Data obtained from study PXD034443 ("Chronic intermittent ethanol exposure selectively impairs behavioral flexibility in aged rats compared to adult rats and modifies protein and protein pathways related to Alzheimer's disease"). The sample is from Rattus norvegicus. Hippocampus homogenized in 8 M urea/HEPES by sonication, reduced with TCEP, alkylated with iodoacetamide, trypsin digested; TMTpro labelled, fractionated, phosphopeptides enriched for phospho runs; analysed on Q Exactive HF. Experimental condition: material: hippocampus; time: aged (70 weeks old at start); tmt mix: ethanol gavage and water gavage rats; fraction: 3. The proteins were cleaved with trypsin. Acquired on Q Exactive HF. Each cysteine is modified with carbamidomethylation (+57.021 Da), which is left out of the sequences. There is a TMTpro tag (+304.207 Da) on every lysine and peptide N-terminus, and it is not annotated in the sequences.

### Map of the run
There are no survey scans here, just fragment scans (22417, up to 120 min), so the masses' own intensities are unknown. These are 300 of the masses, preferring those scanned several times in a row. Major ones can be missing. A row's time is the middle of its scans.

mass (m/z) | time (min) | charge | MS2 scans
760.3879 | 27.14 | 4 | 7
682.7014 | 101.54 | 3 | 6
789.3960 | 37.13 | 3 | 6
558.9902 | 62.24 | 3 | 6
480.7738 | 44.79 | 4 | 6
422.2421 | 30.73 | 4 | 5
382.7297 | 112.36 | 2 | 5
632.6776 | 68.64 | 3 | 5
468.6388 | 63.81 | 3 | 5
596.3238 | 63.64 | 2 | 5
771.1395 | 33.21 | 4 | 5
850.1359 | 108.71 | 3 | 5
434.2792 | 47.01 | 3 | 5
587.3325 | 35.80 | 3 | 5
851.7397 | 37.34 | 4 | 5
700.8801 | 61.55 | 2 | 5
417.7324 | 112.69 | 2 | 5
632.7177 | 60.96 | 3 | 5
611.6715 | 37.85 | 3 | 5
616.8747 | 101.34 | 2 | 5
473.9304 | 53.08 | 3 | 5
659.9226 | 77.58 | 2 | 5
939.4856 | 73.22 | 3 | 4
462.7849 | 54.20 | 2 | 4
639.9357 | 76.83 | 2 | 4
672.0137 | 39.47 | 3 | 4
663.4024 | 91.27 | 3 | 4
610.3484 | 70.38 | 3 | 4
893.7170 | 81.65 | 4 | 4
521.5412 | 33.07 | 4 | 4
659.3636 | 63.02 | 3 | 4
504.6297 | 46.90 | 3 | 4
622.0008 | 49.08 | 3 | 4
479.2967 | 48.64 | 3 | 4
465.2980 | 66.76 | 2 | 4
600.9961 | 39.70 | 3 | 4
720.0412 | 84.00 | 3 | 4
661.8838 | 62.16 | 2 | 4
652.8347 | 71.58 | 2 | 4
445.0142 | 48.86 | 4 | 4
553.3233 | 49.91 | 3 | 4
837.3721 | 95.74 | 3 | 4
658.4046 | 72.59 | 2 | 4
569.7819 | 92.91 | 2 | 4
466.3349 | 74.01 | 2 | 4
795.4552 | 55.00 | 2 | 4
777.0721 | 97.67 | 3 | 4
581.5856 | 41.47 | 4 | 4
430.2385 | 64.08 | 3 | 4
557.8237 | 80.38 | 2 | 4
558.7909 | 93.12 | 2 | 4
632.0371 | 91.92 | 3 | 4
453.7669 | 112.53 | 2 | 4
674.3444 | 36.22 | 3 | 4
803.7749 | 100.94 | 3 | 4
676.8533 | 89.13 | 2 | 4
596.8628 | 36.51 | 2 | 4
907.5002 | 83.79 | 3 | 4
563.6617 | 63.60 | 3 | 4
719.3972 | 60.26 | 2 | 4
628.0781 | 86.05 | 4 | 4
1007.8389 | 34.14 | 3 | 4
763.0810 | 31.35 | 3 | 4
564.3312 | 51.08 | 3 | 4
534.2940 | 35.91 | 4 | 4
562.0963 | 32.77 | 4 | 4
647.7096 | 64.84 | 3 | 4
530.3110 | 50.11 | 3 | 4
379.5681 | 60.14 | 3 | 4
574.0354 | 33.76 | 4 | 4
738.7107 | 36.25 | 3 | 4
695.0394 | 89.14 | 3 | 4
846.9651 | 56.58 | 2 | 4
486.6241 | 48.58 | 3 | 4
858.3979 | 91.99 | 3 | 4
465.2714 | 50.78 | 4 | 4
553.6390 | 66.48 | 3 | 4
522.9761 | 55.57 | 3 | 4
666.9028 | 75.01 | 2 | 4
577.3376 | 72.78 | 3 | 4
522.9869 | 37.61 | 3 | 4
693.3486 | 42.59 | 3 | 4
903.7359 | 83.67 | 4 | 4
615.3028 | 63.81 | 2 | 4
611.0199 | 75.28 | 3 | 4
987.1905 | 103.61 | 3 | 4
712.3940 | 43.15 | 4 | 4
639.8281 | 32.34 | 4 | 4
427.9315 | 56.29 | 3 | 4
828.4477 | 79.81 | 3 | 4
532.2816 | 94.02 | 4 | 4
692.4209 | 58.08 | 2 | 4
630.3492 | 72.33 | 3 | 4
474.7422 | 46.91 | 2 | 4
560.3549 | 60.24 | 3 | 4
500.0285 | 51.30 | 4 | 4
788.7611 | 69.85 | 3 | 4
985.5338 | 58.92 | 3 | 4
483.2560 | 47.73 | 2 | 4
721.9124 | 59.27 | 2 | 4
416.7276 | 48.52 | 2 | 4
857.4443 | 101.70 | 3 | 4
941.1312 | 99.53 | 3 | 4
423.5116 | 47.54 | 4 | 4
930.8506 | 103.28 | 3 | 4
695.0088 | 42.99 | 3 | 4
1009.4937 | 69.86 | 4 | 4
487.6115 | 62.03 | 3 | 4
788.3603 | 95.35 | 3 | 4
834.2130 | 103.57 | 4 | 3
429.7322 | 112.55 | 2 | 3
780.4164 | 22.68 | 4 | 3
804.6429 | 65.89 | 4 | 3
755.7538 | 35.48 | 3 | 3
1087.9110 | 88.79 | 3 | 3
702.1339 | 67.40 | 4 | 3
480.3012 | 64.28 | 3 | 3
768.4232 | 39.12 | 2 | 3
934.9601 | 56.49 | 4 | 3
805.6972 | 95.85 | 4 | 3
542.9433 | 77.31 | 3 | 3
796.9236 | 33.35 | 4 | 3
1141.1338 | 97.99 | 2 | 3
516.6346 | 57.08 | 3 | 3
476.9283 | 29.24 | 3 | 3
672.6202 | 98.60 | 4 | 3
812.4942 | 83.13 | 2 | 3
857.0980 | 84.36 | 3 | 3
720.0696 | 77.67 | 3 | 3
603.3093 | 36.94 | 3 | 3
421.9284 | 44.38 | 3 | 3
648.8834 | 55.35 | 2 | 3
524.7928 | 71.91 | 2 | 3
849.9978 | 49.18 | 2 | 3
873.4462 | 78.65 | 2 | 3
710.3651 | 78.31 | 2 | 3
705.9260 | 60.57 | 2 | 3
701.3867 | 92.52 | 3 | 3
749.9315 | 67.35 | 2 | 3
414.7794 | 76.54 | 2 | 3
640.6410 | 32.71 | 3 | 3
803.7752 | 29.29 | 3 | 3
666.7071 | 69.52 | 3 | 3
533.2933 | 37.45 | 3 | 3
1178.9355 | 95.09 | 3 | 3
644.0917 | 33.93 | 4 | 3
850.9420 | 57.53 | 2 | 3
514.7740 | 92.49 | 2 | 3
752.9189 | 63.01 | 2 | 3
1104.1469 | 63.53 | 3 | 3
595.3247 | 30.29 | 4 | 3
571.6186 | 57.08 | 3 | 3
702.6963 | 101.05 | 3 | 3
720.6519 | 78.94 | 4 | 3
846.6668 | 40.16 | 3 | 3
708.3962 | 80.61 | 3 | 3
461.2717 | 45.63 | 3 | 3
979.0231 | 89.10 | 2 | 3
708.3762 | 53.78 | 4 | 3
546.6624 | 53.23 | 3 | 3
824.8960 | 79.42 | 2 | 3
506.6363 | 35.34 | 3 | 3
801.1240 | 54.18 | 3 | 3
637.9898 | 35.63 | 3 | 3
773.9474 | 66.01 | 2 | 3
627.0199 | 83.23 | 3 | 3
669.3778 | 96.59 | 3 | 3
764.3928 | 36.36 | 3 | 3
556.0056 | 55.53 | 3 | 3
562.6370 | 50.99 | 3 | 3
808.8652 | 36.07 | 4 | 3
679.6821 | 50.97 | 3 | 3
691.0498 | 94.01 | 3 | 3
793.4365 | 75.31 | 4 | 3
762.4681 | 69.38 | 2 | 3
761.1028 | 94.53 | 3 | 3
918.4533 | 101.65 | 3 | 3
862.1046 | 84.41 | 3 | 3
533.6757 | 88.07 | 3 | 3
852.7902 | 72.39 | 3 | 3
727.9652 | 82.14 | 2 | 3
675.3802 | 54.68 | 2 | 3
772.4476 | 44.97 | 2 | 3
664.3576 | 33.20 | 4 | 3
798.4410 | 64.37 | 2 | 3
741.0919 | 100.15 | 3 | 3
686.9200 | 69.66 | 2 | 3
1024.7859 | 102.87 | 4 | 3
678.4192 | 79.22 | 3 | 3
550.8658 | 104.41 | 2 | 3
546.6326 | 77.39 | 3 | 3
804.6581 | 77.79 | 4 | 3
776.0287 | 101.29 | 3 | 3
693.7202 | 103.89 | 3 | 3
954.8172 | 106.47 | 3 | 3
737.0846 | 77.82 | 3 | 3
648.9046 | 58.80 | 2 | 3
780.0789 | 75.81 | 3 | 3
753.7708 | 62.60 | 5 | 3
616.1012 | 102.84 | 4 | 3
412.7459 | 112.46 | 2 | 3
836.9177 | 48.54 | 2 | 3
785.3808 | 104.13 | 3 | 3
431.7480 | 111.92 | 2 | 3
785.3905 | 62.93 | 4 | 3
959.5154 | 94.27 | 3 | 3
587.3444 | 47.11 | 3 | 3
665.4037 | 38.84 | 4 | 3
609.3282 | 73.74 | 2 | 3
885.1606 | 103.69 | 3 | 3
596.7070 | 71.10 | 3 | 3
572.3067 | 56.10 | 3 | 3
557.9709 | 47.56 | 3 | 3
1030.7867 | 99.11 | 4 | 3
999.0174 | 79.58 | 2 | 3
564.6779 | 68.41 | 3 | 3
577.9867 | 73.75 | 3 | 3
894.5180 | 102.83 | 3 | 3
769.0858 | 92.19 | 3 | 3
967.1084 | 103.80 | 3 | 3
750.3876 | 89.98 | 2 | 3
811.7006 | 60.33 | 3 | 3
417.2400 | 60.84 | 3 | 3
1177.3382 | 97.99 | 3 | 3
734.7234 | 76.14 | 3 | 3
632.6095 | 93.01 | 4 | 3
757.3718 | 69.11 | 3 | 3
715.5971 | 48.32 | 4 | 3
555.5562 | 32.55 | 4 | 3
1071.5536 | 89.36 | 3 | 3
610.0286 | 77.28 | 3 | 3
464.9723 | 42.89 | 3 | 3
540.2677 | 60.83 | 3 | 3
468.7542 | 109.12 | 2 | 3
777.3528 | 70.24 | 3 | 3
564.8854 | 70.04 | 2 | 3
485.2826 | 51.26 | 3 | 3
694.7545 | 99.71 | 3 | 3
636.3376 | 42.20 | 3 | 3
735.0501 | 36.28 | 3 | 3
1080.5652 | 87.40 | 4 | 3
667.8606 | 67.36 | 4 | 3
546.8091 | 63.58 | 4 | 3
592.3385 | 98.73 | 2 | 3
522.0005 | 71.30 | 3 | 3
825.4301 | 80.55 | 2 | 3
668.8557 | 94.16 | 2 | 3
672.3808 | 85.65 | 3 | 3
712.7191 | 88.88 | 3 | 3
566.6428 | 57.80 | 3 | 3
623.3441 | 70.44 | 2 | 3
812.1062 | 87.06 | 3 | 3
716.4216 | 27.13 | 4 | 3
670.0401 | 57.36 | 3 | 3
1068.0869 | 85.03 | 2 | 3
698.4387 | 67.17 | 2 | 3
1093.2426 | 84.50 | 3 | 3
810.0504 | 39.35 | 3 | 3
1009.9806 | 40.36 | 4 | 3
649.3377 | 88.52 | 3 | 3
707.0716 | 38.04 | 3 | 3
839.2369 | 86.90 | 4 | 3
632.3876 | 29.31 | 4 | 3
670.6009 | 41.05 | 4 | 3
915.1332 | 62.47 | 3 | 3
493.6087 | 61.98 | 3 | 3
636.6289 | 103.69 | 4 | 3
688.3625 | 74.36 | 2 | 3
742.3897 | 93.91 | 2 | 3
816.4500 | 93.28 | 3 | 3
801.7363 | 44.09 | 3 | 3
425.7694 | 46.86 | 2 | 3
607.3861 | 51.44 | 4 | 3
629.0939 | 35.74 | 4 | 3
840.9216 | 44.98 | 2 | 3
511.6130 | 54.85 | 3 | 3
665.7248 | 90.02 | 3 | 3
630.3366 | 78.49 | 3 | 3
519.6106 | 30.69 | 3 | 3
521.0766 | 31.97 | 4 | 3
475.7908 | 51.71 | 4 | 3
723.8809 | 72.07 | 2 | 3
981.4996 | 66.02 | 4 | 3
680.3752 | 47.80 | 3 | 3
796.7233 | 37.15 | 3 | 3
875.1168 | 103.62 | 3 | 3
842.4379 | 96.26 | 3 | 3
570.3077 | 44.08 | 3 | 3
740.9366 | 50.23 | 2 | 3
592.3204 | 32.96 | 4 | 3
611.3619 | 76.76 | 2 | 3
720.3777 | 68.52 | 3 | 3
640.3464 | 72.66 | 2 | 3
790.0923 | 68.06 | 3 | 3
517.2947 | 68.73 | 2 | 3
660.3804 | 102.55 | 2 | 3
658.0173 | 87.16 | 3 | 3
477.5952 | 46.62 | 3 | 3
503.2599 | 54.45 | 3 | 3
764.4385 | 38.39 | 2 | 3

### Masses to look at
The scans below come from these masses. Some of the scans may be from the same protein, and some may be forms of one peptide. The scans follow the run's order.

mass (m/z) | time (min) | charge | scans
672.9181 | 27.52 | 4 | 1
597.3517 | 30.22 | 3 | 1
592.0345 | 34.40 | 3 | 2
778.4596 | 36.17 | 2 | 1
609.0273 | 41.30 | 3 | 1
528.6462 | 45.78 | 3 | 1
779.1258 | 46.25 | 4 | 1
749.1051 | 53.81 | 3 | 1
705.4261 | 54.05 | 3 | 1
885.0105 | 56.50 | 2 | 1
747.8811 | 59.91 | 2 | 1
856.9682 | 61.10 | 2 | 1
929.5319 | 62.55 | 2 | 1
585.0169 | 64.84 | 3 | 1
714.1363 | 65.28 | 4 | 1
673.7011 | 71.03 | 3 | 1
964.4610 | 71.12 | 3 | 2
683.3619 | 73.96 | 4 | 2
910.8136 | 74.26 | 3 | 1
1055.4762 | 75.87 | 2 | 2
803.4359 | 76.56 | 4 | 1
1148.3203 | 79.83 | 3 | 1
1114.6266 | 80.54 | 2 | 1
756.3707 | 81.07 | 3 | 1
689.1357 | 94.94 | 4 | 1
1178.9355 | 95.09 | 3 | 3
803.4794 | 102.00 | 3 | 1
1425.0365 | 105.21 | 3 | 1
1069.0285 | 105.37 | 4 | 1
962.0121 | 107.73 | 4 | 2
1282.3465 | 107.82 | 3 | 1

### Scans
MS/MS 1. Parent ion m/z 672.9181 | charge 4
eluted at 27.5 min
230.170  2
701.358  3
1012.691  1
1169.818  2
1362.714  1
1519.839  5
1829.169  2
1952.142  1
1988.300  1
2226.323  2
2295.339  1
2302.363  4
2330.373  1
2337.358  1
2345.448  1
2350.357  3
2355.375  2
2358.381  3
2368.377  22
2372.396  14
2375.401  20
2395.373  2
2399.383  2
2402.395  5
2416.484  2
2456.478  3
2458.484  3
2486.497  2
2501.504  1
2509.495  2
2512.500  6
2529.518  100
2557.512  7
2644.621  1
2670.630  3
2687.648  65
Candidates:
* KKPTSTKPSSSAPR [0.60]
Peaks accounted for:
701.358: y7
1519.839: y12
1952.142: y13
1169.818: b2
1988.300: b7

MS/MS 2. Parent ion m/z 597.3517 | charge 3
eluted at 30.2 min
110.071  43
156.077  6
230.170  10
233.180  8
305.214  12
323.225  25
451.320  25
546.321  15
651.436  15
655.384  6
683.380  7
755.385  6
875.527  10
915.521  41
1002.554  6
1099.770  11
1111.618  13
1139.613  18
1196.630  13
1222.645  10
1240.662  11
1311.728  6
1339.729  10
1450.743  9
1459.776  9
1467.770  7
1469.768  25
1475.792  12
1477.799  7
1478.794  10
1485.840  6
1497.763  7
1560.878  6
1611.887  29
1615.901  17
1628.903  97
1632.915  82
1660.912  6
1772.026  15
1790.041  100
Candidates:
* LREPDSHTVK [0.99]
Peaks accounted for:
451.320: y1
651.436: y3
875.527: y5
915.521: b5
1002.554: b6
1139.613: b7
1240.662: b8
1339.729: b9
1222.645: b8-18
1111.618: a7
1311.728: a9
1790.041: precursor
110.071: imm H
305.214: cleaved tag

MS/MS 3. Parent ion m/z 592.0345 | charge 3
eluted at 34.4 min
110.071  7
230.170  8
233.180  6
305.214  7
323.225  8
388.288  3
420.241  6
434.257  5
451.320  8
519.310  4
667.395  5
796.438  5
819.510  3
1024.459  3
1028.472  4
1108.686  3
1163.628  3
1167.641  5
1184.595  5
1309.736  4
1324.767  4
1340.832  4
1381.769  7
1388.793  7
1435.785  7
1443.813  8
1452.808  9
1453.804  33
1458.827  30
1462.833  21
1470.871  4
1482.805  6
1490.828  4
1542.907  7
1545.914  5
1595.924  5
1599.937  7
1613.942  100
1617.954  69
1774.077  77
Candidates:
* EQSELKK [0.85]
* EQESLKK [0.05]
Another sequence also explains some of the peaks.
Peaks accounted for (best match):
451.320: y1
1340.832: y6
434.257: b1
305.214: cleaved tag

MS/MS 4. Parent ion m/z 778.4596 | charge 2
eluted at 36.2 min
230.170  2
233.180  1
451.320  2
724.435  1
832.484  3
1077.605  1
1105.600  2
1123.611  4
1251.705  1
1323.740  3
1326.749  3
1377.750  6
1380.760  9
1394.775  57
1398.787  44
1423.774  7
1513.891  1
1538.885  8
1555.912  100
Candidates:
* LREEAAMK [0.75]
Peaks accounted for:
451.320: y1
724.435: y4
832.484: b4
1105.600: b7
1077.605: a7
1555.912: precursor

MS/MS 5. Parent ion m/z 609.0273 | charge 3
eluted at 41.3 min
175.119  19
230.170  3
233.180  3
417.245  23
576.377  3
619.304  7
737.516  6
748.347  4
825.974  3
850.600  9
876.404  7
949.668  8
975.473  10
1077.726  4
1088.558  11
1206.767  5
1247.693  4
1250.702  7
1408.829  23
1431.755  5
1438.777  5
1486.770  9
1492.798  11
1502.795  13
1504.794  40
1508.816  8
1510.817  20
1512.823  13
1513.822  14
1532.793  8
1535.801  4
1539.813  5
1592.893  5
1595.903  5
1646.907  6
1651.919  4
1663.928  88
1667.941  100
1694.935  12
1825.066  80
Candidates:
* KIVQESDLER [0.99]
Peaks accounted for:
175.119: y1
417.245: y3
619.304: y5
748.347: y6
876.404: y7
975.473: y8
1088.558: y9
737.516: b1
850.600: b2
949.668: b3
1077.726: b4
1206.767: b5
1408.829: b7
825.974: b9(2+)
1825.066: precursor

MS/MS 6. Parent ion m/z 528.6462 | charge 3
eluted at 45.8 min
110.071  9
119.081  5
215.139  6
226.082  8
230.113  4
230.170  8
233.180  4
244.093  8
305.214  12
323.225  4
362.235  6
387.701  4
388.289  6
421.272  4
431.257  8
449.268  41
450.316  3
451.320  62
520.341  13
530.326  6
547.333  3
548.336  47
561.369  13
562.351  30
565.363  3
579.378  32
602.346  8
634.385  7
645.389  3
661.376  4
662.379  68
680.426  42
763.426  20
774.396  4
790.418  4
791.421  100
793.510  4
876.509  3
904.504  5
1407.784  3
Candidates:
* GSVNELTQK [0.99]
Peaks accounted for:
451.320: y1
579.378: y2
680.426: y3
793.510: y4
362.235: b1
449.268: b2
548.336: b3
662.379: b4
791.421: b5
904.504: b6
561.369: y2-18
562.351: y2-17
431.257: b2-18
530.326: b3-18
774.396: b5-17
421.272: a2
520.341: a3
634.385: a4
763.426: a5
876.509: a6
215.139: int LT
226.082: int NE-18
230.113: int TQ
244.093: int NE
305.214: cleaved tag

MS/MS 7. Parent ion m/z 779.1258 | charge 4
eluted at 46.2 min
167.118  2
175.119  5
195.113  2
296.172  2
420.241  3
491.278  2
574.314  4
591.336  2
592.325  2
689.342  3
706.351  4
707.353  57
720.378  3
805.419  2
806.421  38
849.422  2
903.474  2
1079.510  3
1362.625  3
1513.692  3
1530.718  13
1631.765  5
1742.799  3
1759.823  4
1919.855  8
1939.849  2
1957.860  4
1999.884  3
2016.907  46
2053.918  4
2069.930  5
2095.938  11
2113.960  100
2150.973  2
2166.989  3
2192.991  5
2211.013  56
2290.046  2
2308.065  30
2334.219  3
Candidates:
* DATDVPPPPCQTPAGPETEEEPYRR [0.99]
Peaks accounted for:
175.119: y1
591.336: y4
296.172: y4(2+)
720.378: y5
849.422: y6
1079.510: y8
1362.625: y11
1530.718: y13
1631.765: y14
1759.823: y15
1919.855: y16
2016.907: y17
2113.960: y18
2211.013: y19
2308.065: y20
420.241: b1
491.278: b2
592.325: b3
707.353: b4
806.421: b5
903.474: b6
1513.692: y13-17
1742.799: y15-17
1999.884: y17-17
2095.938: y18-18
2192.991: y19-18
2290.046: y20-18
574.314: b3-18
689.342: b4-18
167.118: int PP-28
195.113: int PP

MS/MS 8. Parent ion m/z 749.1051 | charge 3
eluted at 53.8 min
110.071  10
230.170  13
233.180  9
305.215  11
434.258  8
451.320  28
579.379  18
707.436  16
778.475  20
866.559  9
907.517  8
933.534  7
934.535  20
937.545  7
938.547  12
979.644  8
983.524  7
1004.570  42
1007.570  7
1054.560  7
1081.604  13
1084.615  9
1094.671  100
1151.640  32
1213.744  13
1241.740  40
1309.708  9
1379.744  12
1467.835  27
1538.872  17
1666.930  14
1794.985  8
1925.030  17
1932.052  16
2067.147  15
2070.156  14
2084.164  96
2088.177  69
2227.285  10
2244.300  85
Candidates:
* EKLDFPEAQQK [0.99]
Peaks accounted for:
451.320: y1
579.379: y2
707.436: y3
778.475: y4
907.517: y5
1004.570: y6
1151.640: y7
1379.744: y9
434.258: b1
866.559: b2
979.644: b3
1094.671: b4
1241.740: b5
1467.835: b7
1538.872: b8
1666.930: b9
1794.985: b10
1213.744: a5
305.215: cleaved tag

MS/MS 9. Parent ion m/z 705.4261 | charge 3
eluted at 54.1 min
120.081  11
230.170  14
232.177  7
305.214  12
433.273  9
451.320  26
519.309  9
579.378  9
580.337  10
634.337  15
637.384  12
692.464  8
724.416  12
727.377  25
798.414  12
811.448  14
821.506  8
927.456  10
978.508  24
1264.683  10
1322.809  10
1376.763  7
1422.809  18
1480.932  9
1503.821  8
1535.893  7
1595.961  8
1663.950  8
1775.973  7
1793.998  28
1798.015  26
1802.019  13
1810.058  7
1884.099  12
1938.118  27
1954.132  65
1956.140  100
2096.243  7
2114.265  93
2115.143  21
Candidates:
* VDDLNKEIQK [0.99]
Peaks accounted for:
451.320: y1
579.378: y2
692.464: y3
821.506: y4
1480.932: y7
1595.961: y8
519.309: b2
634.337: b3
1422.809: b7
1535.893: b8
1663.950: b9
2114.265: precursor
305.214: cleaved tag

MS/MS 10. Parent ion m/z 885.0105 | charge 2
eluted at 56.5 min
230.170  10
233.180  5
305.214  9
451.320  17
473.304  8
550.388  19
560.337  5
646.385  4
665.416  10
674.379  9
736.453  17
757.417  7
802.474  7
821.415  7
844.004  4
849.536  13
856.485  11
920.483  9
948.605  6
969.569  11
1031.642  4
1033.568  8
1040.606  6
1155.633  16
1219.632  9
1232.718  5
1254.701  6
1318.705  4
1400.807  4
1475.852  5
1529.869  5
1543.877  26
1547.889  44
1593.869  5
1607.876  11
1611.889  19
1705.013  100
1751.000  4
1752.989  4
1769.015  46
Candidates:
* PASNM[Oxidation]VIADVK [0.99]
Peaks accounted for:
451.320: y1
550.388: y2
665.416: y3
736.453: y4
849.536: y5
948.605: y6
473.304: b2
560.337: b3
674.379: b4
821.415: b5
920.483: b6
1033.568: b7
1219.632: b9
1318.705: b10
1031.642: y7-64
1232.718: y9-64
757.417: b5-64
856.485: b6-64
969.569: b7-64
1040.606: b8-64
1155.633: b9-64
1254.701: b10-64
646.385: a4
1769.015: precursor
305.214: cleaved tag

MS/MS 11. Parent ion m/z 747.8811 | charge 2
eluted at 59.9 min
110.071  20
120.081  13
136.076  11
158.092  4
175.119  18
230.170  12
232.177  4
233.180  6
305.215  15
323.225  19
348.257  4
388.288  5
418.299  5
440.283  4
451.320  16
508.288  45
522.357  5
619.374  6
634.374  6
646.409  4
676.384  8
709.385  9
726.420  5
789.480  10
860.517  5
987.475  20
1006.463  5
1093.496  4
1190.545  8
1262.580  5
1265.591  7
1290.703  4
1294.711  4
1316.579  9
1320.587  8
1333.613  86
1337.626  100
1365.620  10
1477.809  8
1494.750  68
Candidates:
* PSGYYDFSVR [0.99]
Peaks accounted for:
175.119: y1
508.288: y4
1006.463: y8
1093.496: y9
709.385: b4
987.475: b6
158.092: y1-17
1494.750: precursor
120.081: imm F
136.076: imm Y
305.215: cleaved tag

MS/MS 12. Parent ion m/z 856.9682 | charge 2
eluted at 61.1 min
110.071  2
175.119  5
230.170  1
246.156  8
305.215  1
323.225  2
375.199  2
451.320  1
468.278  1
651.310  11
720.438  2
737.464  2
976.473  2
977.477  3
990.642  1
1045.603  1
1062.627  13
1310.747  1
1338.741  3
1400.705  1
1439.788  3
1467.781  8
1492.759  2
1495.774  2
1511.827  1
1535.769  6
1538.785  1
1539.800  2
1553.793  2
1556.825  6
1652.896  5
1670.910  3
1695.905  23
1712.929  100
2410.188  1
Candidates:
* YLRPLDFEEAR [0.99]
Peaks accounted for:
175.119: y1
246.156: y2
375.199: y3
651.310: y5
976.473: y8
468.278: b1
737.464: b3
1062.627: b6
1338.741: b8
1467.781: b9
720.438: b3-17
1045.603: b6-17
1310.747: a8
1439.788: a9
1712.929: precursor
305.215: cleaved tag
977.477: y8+i

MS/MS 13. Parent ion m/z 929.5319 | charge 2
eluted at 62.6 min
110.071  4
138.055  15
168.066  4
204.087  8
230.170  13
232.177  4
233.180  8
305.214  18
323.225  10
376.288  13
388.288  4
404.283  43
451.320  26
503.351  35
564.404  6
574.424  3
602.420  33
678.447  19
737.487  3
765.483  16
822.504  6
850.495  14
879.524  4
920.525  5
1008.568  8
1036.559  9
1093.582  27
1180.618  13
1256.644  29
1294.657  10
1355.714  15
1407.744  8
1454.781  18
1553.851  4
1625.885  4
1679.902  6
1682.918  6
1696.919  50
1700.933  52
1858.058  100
Candidates:
* VVVYGGEGDNLK [0.99]
Peaks accounted for:
451.320: y1
564.404: y2
678.447: y3
850.495: y5
1036.559: y7
1093.582: y8
1256.644: y9
1355.714: y10
1454.781: y11
404.283: b1
503.351: b2
602.420: b3
765.483: b4
822.504: b5
879.524: b6
1008.568: b7
1180.618: b9
1294.657: b10
1407.744: b11
376.288: a1
574.424: a3
737.487: a4
920.525: precursor-18(2+)
1858.058: precursor
305.214: cleaved tag

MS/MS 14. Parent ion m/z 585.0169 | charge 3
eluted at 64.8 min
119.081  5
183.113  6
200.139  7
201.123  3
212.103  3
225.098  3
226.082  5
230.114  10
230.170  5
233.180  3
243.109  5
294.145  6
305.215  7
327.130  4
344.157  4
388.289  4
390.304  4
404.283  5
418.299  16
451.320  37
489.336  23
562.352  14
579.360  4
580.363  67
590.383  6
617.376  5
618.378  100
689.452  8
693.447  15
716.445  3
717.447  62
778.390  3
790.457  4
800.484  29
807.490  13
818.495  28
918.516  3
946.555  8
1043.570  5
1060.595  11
Candidates:
* LAEVTQNIEK [0.99]
Peaks accounted for:
451.320: y1
580.363: y2
693.447: y3
807.490: y4
418.299: b1
489.336: b2
618.378: b3
717.447: b4
818.495: b5
946.555: b6
1060.595: b7
562.352: y2-18
790.457: y4-17
918.516: y5-17
800.484: b5-18
1043.570: b7-17
390.304: a1
590.383: a3
689.452: a4
183.113: int VT-18
201.123: int VT
212.103: int TQ-18
230.114: int TQ
243.109: int QN
344.157: int TQN
305.215: cleaved tag

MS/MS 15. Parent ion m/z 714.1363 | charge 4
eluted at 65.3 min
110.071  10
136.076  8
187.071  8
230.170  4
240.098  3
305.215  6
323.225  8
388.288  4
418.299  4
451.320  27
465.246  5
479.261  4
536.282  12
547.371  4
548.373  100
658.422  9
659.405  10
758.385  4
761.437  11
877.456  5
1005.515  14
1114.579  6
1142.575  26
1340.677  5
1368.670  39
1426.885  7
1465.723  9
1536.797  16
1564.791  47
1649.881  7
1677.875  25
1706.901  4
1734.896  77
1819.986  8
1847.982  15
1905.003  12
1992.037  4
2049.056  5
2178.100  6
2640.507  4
Candidates:
* CAPPFQHPEPVLGLGSGEQPK [0.99]
Peaks accounted for:
451.320: y1
548.373: y2
465.246: b1
536.282: b2
877.456: b5
1005.515: b6
1142.575: b7
1368.670: b9
1465.723: b10
1564.791: b11
1677.875: b12
1734.896: b13
1847.982: b14
1905.003: b15
1992.037: b16
2049.056: b17
2178.100: b18
658.422: y3-18
659.405: y3-17
1114.579: a7
1340.677: a9
1536.797: a11
1649.881: a12
1706.901: a13
1819.986: a14
187.071: int GE
110.071: imm H
305.215: cleaved tag

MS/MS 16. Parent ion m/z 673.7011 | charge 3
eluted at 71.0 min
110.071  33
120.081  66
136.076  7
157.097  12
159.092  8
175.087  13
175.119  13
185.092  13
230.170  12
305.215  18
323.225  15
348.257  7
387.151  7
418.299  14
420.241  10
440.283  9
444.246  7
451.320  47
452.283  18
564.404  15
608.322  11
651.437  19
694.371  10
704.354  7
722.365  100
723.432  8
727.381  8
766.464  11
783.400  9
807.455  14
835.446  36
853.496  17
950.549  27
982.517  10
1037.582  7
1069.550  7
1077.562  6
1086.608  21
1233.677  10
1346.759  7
Candidates:
* DSTNIFSPSDSLK [0.99]
Peaks accounted for:
451.320: y1
564.404: y2
651.437: y3
766.464: y4
853.496: y5
950.549: y6
1037.582: y7
420.241: b1
608.322: b3
722.365: b4
835.446: b5
982.517: b6
1069.550: b7
704.354: b4-18
694.371: a4
807.455: a5
157.097: int SP-28
185.092: int SP
387.151: int SPSD
120.081: imm F
305.215: cleaved tag

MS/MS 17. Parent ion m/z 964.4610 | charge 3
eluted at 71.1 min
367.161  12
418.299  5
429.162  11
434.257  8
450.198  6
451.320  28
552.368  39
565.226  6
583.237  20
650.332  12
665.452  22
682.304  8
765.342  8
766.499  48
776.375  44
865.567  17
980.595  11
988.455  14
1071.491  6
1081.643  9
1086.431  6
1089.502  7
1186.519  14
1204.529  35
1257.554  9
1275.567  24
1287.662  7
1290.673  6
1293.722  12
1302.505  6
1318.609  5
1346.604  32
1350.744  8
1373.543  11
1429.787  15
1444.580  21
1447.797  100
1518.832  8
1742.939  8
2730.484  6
Candidates:
* ESEGS[Phospho]PDTDAAPGPDTDVTLTK [0.95]
Peaks accounted for:
451.320: y1
552.368: y2
665.452: y3
766.499: y4
865.567: y5
980.595: y6
1081.643: y7
1293.722: y9
1350.744: y10
1447.797: y11
1518.832: y12
434.257: b1
650.332: b3
1086.431: b7
1302.505: b9
1373.543: b10
1444.580: b11
1429.787: y11-18
776.375: b5-98
988.455: b7-98
1089.502: b8-98
1204.529: b9-98
1275.567: b10-98
1346.604: b11-98
367.161: int PGPD
429.162: int PDTD
583.237: int PGPDTD

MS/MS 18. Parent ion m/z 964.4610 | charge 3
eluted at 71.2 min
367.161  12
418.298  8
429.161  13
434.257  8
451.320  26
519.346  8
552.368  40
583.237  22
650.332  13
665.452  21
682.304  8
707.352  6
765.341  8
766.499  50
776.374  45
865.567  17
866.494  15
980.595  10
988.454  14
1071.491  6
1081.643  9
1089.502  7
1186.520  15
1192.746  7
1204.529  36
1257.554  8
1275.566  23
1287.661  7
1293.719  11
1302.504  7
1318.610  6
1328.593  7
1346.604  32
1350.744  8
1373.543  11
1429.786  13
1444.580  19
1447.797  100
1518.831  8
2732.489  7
Same precursor as scan 17 and at about the same time. Shared peaks include that scan's y4, y5, y6, y7, y9, y10, y11 and y12.
Candidates:
* ESEGS[Phospho]PDTDAAPGPDTDVTLTK [0.98]
Peaks accounted for:
451.320: y1
552.368: y2
665.452: y3
766.499: y4
865.567: y5
980.595: y6
1081.643: y7
1293.719: y9
1350.744: y10
1447.797: y11
1518.831: y12
434.257: b1
650.332: b3
707.352: b4
1302.504: b9
1373.543: b10
1444.580: b11
1429.786: y11-18
776.374: b5-98
988.454: b7-98
1089.502: b8-98
1204.529: b9-98
1275.566: b10-98
1346.604: b11-98
367.161: int PGPD
429.161: int PDTD
583.237: int PGPDTD

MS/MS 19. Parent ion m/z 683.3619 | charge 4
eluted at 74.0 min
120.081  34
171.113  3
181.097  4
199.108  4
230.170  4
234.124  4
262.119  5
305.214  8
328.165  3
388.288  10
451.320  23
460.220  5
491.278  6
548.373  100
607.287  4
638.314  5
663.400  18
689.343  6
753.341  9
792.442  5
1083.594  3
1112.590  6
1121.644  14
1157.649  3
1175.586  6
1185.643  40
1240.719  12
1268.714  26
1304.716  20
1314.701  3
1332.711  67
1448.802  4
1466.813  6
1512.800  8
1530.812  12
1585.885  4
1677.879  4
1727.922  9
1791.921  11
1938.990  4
Candidates:
* GEM[Oxidation]DKFPTFNFEDPK [0.99]
Peaks accounted for:
451.320: y1
548.373: y2
663.400: y3
792.442: y4
491.278: b2
638.314: b3
753.341: b4
1185.643: b5
1332.711: b6
1530.812: b8
1677.879: b9
1791.921: b10
1938.990: b11
689.343: b4-64
1121.644: b5-64
1268.714: b6-64
1314.701: b6-18
1466.813: b8-64
1512.800: b8-18
1727.922: b10-64
1157.649: a5
1304.716: a6
171.113: int PT-28
181.097: int PT-18
199.108: int PT
234.124: int FN-28
262.119: int FN
460.220: int PTFN
607.287: int PTFNF
120.081: imm F
305.214: cleaved tag

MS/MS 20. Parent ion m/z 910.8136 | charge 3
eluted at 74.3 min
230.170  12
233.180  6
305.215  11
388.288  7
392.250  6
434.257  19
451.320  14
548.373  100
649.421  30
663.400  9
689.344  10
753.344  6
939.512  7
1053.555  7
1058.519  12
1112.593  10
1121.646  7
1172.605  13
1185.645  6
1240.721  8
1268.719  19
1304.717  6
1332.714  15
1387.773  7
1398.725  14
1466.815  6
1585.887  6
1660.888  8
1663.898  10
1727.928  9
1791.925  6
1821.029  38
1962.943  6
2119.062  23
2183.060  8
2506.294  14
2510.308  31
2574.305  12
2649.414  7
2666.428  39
Same neutral mass as scan 19, at another charge and at about the same time. The peaks in common include that scan's b4, b5, b6, b10, y1, y2 and y3.
Candidates:
* GEM[Oxidation]DKFPTFNFEDPK [0.98]
Peaks accounted for:
451.320: y1
548.373: y2
663.400: y3
939.512: y5
1053.555: y6
1398.725: y9
753.344: b4
1185.645: b5
1332.714: b6
1791.925: b10
2183.060: b13
689.344: b4-64
1121.646: b5-64
1268.719: b6-64
1466.815: b8-64
1727.928: b10-64
2119.062: b13-64
1304.717: a6
305.215: cleaved tag

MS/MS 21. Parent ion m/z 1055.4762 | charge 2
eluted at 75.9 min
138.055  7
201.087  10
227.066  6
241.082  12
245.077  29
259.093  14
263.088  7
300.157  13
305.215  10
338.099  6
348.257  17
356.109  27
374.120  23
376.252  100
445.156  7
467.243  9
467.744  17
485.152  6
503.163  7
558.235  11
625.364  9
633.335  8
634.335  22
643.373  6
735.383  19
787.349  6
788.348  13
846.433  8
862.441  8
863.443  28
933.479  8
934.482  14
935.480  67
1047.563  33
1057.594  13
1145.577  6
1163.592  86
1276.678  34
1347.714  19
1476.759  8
Candidates:
* APCTQALDLAEEDEED [0.90]
Peaks accounted for:
263.088: y2
376.252: b1
633.335: b3
862.441: b5
933.479: b6
245.077: y2-18
374.120: y3-18
348.257: a1
300.157: int ALD
445.156: int AEED
503.163: int EEDE
558.235: int PCTQA
305.215: cleaved tag

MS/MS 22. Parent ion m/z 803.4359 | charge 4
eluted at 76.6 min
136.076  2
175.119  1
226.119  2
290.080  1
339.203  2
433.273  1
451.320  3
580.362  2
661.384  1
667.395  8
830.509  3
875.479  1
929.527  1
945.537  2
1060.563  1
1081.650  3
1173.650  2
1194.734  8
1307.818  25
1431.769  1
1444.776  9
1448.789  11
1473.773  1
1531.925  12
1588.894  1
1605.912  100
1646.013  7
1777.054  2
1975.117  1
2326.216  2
Candidates:
* KQSEIIPQLMSECEYVSEK [0.99]
Peaks accounted for:
451.320: y1
580.362: y2
667.395: y3
929.527: y5
1081.650: b4
1194.734: b5
1307.818: b6
1646.013: b9
1777.054: b10
1975.117: b12-18
339.203: int IPQ
136.076: imm Y

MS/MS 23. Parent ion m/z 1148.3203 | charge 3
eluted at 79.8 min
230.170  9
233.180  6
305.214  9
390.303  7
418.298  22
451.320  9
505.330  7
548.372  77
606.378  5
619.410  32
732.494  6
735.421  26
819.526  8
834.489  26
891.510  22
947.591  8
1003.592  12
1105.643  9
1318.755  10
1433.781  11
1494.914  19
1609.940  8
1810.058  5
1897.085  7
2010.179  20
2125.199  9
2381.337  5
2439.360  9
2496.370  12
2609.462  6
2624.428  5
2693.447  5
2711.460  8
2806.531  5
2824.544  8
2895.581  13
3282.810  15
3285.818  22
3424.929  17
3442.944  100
Candidates:
* ISTEVGITNVDLSTVDKDQSIAPK [0.99]
Peaks accounted for:
451.320: y1
548.372: y2
619.410: y3
732.494: y4
819.526: y5
947.591: y6
1494.914: y8
1609.940: y9
1810.058: y11
1897.085: y12
2010.179: y13
2125.199: y14
2439.360: y17
2609.462: y19
418.298: b1
505.330: b2
606.378: b3
735.421: b4
834.489: b5
891.510: b6
1105.643: b8
1318.755: b10
1433.781: b11
2381.337: b17
2496.370: b18
2624.428: b19
2711.460: b20
2824.544: b21
2895.581: b22
2693.447: b20-18
2806.531: b21-18
390.303: a1
3442.944: precursor
305.214: cleaved tag

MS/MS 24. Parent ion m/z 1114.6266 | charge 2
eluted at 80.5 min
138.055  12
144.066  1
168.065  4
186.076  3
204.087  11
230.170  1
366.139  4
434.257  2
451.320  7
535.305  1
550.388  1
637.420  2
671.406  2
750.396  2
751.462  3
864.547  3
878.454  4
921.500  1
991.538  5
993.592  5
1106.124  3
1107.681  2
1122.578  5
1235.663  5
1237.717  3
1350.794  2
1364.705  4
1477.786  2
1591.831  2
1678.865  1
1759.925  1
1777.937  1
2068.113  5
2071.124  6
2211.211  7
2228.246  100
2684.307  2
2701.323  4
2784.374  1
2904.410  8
Candidates:
* ETSQQLMIELNSVK [0.99]
Peaks accounted for:
451.320: y1
550.388: y2
637.420: y3
751.462: y4
864.547: y5
993.592: y6
1237.717: y8
1350.794: y9
434.257: b1
535.305: b2
750.396: b4
878.454: b5
991.538: b6
1122.578: b7
1235.663: b8
1364.705: b9
1477.786: b10
1591.831: b11
1678.865: b12
1777.937: b13
1759.925: b13-18
2228.246: precursor

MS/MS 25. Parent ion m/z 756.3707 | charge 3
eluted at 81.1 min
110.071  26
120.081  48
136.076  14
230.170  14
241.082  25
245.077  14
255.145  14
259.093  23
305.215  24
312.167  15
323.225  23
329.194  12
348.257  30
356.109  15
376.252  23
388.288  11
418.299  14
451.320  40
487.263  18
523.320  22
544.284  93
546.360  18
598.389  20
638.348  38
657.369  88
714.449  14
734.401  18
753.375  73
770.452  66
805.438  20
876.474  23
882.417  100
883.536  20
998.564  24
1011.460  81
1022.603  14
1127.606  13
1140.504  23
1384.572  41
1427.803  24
Candidates:
* AFDDEEEEDLLIGSAGPR [0.99]
Peaks accounted for:
329.194: y3
487.263: y5
544.284: y6
657.369: y7
770.452: y8
883.536: y9
998.564: y10
1127.606: y11
376.252: b1
523.320: b2
638.348: b3
753.375: b4
882.417: b5
1011.460: b6
1140.504: b7
1384.572: b9
255.145: y2-17
312.167: y3-17
348.257: a1
241.082: int EE-18
245.077: int DE
259.093: int EE
120.081: imm F
305.215: cleaved tag

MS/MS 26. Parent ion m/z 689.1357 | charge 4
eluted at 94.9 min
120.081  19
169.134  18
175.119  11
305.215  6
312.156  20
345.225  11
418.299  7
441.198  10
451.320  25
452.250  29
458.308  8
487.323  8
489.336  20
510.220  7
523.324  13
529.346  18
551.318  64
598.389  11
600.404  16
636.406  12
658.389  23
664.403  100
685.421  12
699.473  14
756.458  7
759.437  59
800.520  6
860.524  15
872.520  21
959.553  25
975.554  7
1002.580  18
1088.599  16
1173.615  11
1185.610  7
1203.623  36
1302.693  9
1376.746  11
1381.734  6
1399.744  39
Candidates:
* LAPITSDPTEAAAVGAVEASFK [0.90]
Peaks accounted for:
451.320: y1
598.389: y2
685.421: y3
756.458: y4
418.299: b1
489.336: b2
699.473: b4
800.520: b5
1002.580: b7
120.081: imm F
305.215: cleaved tag

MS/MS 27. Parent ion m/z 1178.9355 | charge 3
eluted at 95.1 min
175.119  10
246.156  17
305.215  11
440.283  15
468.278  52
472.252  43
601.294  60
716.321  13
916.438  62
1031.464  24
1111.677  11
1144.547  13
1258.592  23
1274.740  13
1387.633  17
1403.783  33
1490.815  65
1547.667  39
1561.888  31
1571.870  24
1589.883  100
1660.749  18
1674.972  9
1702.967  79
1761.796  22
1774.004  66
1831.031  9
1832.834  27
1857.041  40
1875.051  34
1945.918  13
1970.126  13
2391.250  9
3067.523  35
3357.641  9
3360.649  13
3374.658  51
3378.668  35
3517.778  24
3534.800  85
Candidates:
* YPNKYESVIATLCENLDSLDEPEAR [0.99]
Peaks accounted for:
175.119: y1
246.156: y2
472.252: y4
601.294: y5
716.321: y6
916.438: y8
1031.464: y9
1144.547: y10
1258.592: y11
1387.633: y12
1547.667: y13
1660.749: y14
1761.796: y15
1832.834: y16
1945.918: y17
3067.523: y24
468.278: b1
1111.677: b4
1274.740: b5
1403.783: b6
1490.815: b7
1589.883: b8
1702.967: b9
1774.004: b10
1875.051: b11
2391.250: b15
1571.870: b8-18
1857.041: b11-18
1970.126: b12-18
440.283: a1
1561.888: a8
1674.972: a9
3534.800: precursor
305.215: cleaved tag

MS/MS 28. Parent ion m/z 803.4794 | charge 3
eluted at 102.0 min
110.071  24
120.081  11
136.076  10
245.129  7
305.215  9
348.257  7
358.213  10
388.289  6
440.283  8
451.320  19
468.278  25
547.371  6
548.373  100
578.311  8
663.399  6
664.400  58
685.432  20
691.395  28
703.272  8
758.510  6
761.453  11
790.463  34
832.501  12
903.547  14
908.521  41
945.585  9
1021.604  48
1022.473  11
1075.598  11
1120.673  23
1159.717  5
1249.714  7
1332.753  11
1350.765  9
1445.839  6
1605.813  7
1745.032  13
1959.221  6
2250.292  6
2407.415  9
Candidates:
* YPVPFLVETLLFHPK [0.99]
Peaks accounted for:
451.320: y1
548.373: y2
685.432: y3
832.501: y4
945.585: y5
1159.717: y7
1745.032: y12
468.278: b1
664.400: b3
761.453: b4
908.521: b5
1021.604: b6
1120.673: b7
1249.714: b8
1350.765: b9
1332.753: b9-18
1445.839: b10-18
440.283: a1
245.129: int PF
358.213: int PFL
110.071: imm H
120.081: imm F
136.076: imm Y
305.215: cleaved tag

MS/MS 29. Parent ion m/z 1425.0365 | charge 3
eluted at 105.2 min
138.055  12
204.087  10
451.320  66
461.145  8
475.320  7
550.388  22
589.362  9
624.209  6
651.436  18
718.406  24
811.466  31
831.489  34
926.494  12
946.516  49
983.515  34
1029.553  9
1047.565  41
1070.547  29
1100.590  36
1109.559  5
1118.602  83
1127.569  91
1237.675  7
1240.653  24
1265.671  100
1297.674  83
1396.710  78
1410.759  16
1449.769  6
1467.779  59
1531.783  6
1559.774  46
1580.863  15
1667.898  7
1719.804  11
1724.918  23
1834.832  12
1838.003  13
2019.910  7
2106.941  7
Candidates:
* GLNELDTAFMYCDGQSESILGSLGLGLGSGDCTVK [0.99]
Peaks accounted for:
451.320: y1
550.388: y2
651.436: y3
811.466: y4
926.494: y5
983.515: y6
1070.547: y7
1127.569: y8
1240.653: y9
1297.674: y10
1410.759: y11
1467.779: y12
1580.863: y13
1667.898: y14
1724.918: y15
1838.003: y16
475.320: b2
589.362: b3
718.406: b4
831.489: b5
946.516: b6
1047.565: b7
1118.602: b8
1265.671: b9
1396.710: b10
1559.774: b11
1719.804: b12
1834.832: b13
2019.910: b15
2106.941: b16
1109.559: y8-18
1449.769: y12-18
1029.553: b7-18
1100.590: b8-18
1237.675: a9
1531.783: a11
461.145: int CDGQ

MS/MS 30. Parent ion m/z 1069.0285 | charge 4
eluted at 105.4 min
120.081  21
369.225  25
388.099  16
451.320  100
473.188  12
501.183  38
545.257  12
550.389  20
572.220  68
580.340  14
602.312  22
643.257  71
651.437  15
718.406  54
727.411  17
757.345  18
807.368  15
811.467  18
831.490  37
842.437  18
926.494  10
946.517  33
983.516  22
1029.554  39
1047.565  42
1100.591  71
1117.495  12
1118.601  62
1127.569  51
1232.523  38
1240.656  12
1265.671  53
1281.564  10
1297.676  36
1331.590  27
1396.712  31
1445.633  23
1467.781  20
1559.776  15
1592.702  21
The same neutral mass as scan 29, in a different charge state and at about the same time. Recurring here: that scan's y3, y4, y5, y6, y8, y9, y10 and y12.
Candidates:
* GLNELDTAFMYCDGQSESILGSLGLGLGSGDCTVK [0.99]
Peaks accounted for:
451.320: y1
550.389: y2
651.437: y3
811.467: y4
926.494: y5
983.516: y6
1127.569: y8
1240.656: y9
1297.676: y10
1467.781: y12
718.406: b4
831.490: b5
946.517: b6
1047.565: b7
1118.601: b8
1265.671: b9
1396.712: b10
1559.776: b11
1029.554: b7-18
1100.591: b8-18
120.081: imm F

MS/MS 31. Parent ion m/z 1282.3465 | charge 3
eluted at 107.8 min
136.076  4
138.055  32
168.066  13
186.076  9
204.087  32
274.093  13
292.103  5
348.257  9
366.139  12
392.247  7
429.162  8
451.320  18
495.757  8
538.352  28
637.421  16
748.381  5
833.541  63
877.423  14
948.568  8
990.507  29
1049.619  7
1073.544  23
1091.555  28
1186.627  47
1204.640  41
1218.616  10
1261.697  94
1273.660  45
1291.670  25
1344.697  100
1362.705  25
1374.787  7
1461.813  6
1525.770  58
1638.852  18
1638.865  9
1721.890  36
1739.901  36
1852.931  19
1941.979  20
Candidates:
* GGVDDEITLSAYITMALLESSLPDTDPVVSK [0.99]
Peaks accounted for:
451.320: y1
538.352: y2
637.421: y3
833.541: y5
948.568: y6
1049.619: y7
1261.697: y9
1374.787: y10
1461.813: y11
748.381: b5
877.423: b6
990.507: b7
1091.555: b8
1204.640: b9
1291.670: b10
1362.705: b11
1525.770: b12
1638.852: b13
1739.901: b14
1941.979: b16
1073.544: b8-18
1186.627: b9-18
1273.660: b10-18
1344.697: b11-18
1721.890: b14-18
1852.931: b15-18
429.162: int PDTD
136.076: imm Y

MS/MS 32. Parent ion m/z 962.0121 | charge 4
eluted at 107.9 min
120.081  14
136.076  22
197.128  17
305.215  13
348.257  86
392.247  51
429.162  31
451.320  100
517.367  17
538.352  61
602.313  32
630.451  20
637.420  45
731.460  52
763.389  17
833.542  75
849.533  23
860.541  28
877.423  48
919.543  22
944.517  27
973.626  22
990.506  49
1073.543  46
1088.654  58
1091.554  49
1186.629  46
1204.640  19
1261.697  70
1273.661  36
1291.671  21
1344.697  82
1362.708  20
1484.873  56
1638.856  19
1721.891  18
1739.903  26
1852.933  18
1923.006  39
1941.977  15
Same neutral mass as scan 31, at another charge and at about the same time. Recurring here: that scan's b13, b14, b16, y1, y2, y3, y5 and y9.
Candidates:
* GGVDDEITLSAYITMALLESSLPDTDPVVSK [0.90]
Peaks accounted for:
451.320: y1
538.352: y2
637.420: y3
833.542: y5
1261.697: y9
877.423: b6
990.506: b7
1091.554: b8
1204.640: b9
1291.671: b10
1362.708: b11
1638.856: b13
1739.903: b14
1941.977: b16
1073.543: b8-18
1186.629: b9-18
1273.661: b10-18
1344.697: b11-18
1721.891: b14-18
1852.933: b15-18
1923.006: precursor(2+)
197.128: int PV
429.162: int PDTD
136.076: imm Y
305.215: cleaved tag

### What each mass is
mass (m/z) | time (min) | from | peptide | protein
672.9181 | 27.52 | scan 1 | KKPTSTKPSSSAPR (uncertain) | Map4, if the peptide is right
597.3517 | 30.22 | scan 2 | LREPDSHTVK | Kifbp
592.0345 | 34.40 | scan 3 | EQSELKK | Eea1
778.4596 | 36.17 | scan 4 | LREEAAMK (uncertain) | Fam162a, if the peptide is right
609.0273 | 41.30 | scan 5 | KIVQESDLER | Alg2
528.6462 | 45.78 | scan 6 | GSVNELTQK | Eea1
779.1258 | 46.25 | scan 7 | DATDVPPPPCQTPAGPETEEEPYRR | Mtx1
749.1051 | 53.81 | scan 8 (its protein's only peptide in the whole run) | EKLDFPEAQQK | Zfp638 (rests on one peptide)
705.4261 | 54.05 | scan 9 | VDDLNKEIQK | Fnbp1
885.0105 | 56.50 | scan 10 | PASNM[Oxidation]VIADVK | A1i3 (or a close relative)
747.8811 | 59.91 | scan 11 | PSGYYDFSVR | Rpn2
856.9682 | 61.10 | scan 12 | YLRPLDFEEAR | Kifbp
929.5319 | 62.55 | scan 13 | VVVYGGEGDNLK | Hectd3
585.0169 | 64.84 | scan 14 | LAEVTQNIEK | Fnbp1
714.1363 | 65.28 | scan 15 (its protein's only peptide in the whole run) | CAPPFQHPEPVLGLGSGEQPK | Nacad (rests on one peptide)
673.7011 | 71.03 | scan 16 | DSTNIFSPSDSLK | Atxn10
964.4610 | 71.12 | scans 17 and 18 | ESEGS[Phospho]PDTDAAPGPDTDVTLTK | Map4
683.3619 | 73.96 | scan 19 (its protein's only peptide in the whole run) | GEM[Oxidation]DKFPTFNFEDPK | Atp5pf (rests on one peptide)
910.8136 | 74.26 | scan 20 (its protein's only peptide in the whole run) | GEM[Oxidation]DKFPTFNFEDPK | Atp5pf (rests on one peptide)
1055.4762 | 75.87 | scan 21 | APCTQALDLAEEDEED | Mtx1
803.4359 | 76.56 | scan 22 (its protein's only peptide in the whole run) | KQSEIIPQLMSECEYVSEK | Homer2 (rests on one peptide)
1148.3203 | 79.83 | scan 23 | ISTEVGITNVDLSTVDKDQSIAPK | Rpn2
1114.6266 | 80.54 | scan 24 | ETSQQLMIELNSVK | Eea1
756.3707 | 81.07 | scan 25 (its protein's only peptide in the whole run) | AFDDEEEEDLLIGSAGPR | Lrrc10b (rests on one peptide)
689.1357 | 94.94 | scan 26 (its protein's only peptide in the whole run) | LAPITSDPTEAAAVGAVEASFK | Pkm (rests on one peptide)
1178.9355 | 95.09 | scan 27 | YPNKYESVIATLCENLDSLDEPEAR | Ap1b1
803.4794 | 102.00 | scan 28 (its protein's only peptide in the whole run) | YPVPFLVETLLFHPK | Sorcs2 (rests on one peptide)
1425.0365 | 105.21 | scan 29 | GLNELDTAFMYCDGQSESILGSLGLGLGSGDCTVK | Akr7a2
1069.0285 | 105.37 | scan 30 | GLNELDTAFMYCDGQSESILGSLGLGLGSGDCTVK | Akr7a2
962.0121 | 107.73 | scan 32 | GGVDDEITLSAYITMALLESSLPDTDPVVSK | A1i3 (or a close relative)
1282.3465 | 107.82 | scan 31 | GGVDDEITLSAYITMALLESSLPDTDPVVSK | A1i3 (or a close relative)

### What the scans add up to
- Scans 2 and 12: 2 peptides of KIF-binding protein (Kifbp, Q4G074). These scans cover residues 379-389 and 491-500 of its 617 residues.
- Scans 3, 6 and 24: 3 peptides of Early endosome antigen 1 (Eea1, A0A8I6AIN6). These scans cover residues 442-450, 1058-1064 and 1071-1084 of its 1558 residues.
- Scans 7 and 21: 2 peptides of Metaxin-1 (Mtx1, A0A0G2JU49). These scans cover residues 399-423 and 457-472 of its 472 residues.
- Scans 9 and 14: 2 peptides of Formin-binding protein 1 (Fnbp1, Q8R511). These scans cover residues 417-426 and 457-466 of its 616 residues.
- Scans 10, 31 and 32: 2 peptides of Alpha-1-inhibitor 3 (A1i3, P14046). These scans cover residues 1096-1126 and 1377-1387 of its 1477 residues. Each could also come from a close relative.
- Scans 11 and 23: 2 peptides of Dolichyl-diphosphooligosaccharide--protein glycosyltransferase subunit 2 (Rpn2, P25235). These scans cover residues 342-351 and 369-392 of its 631 residues.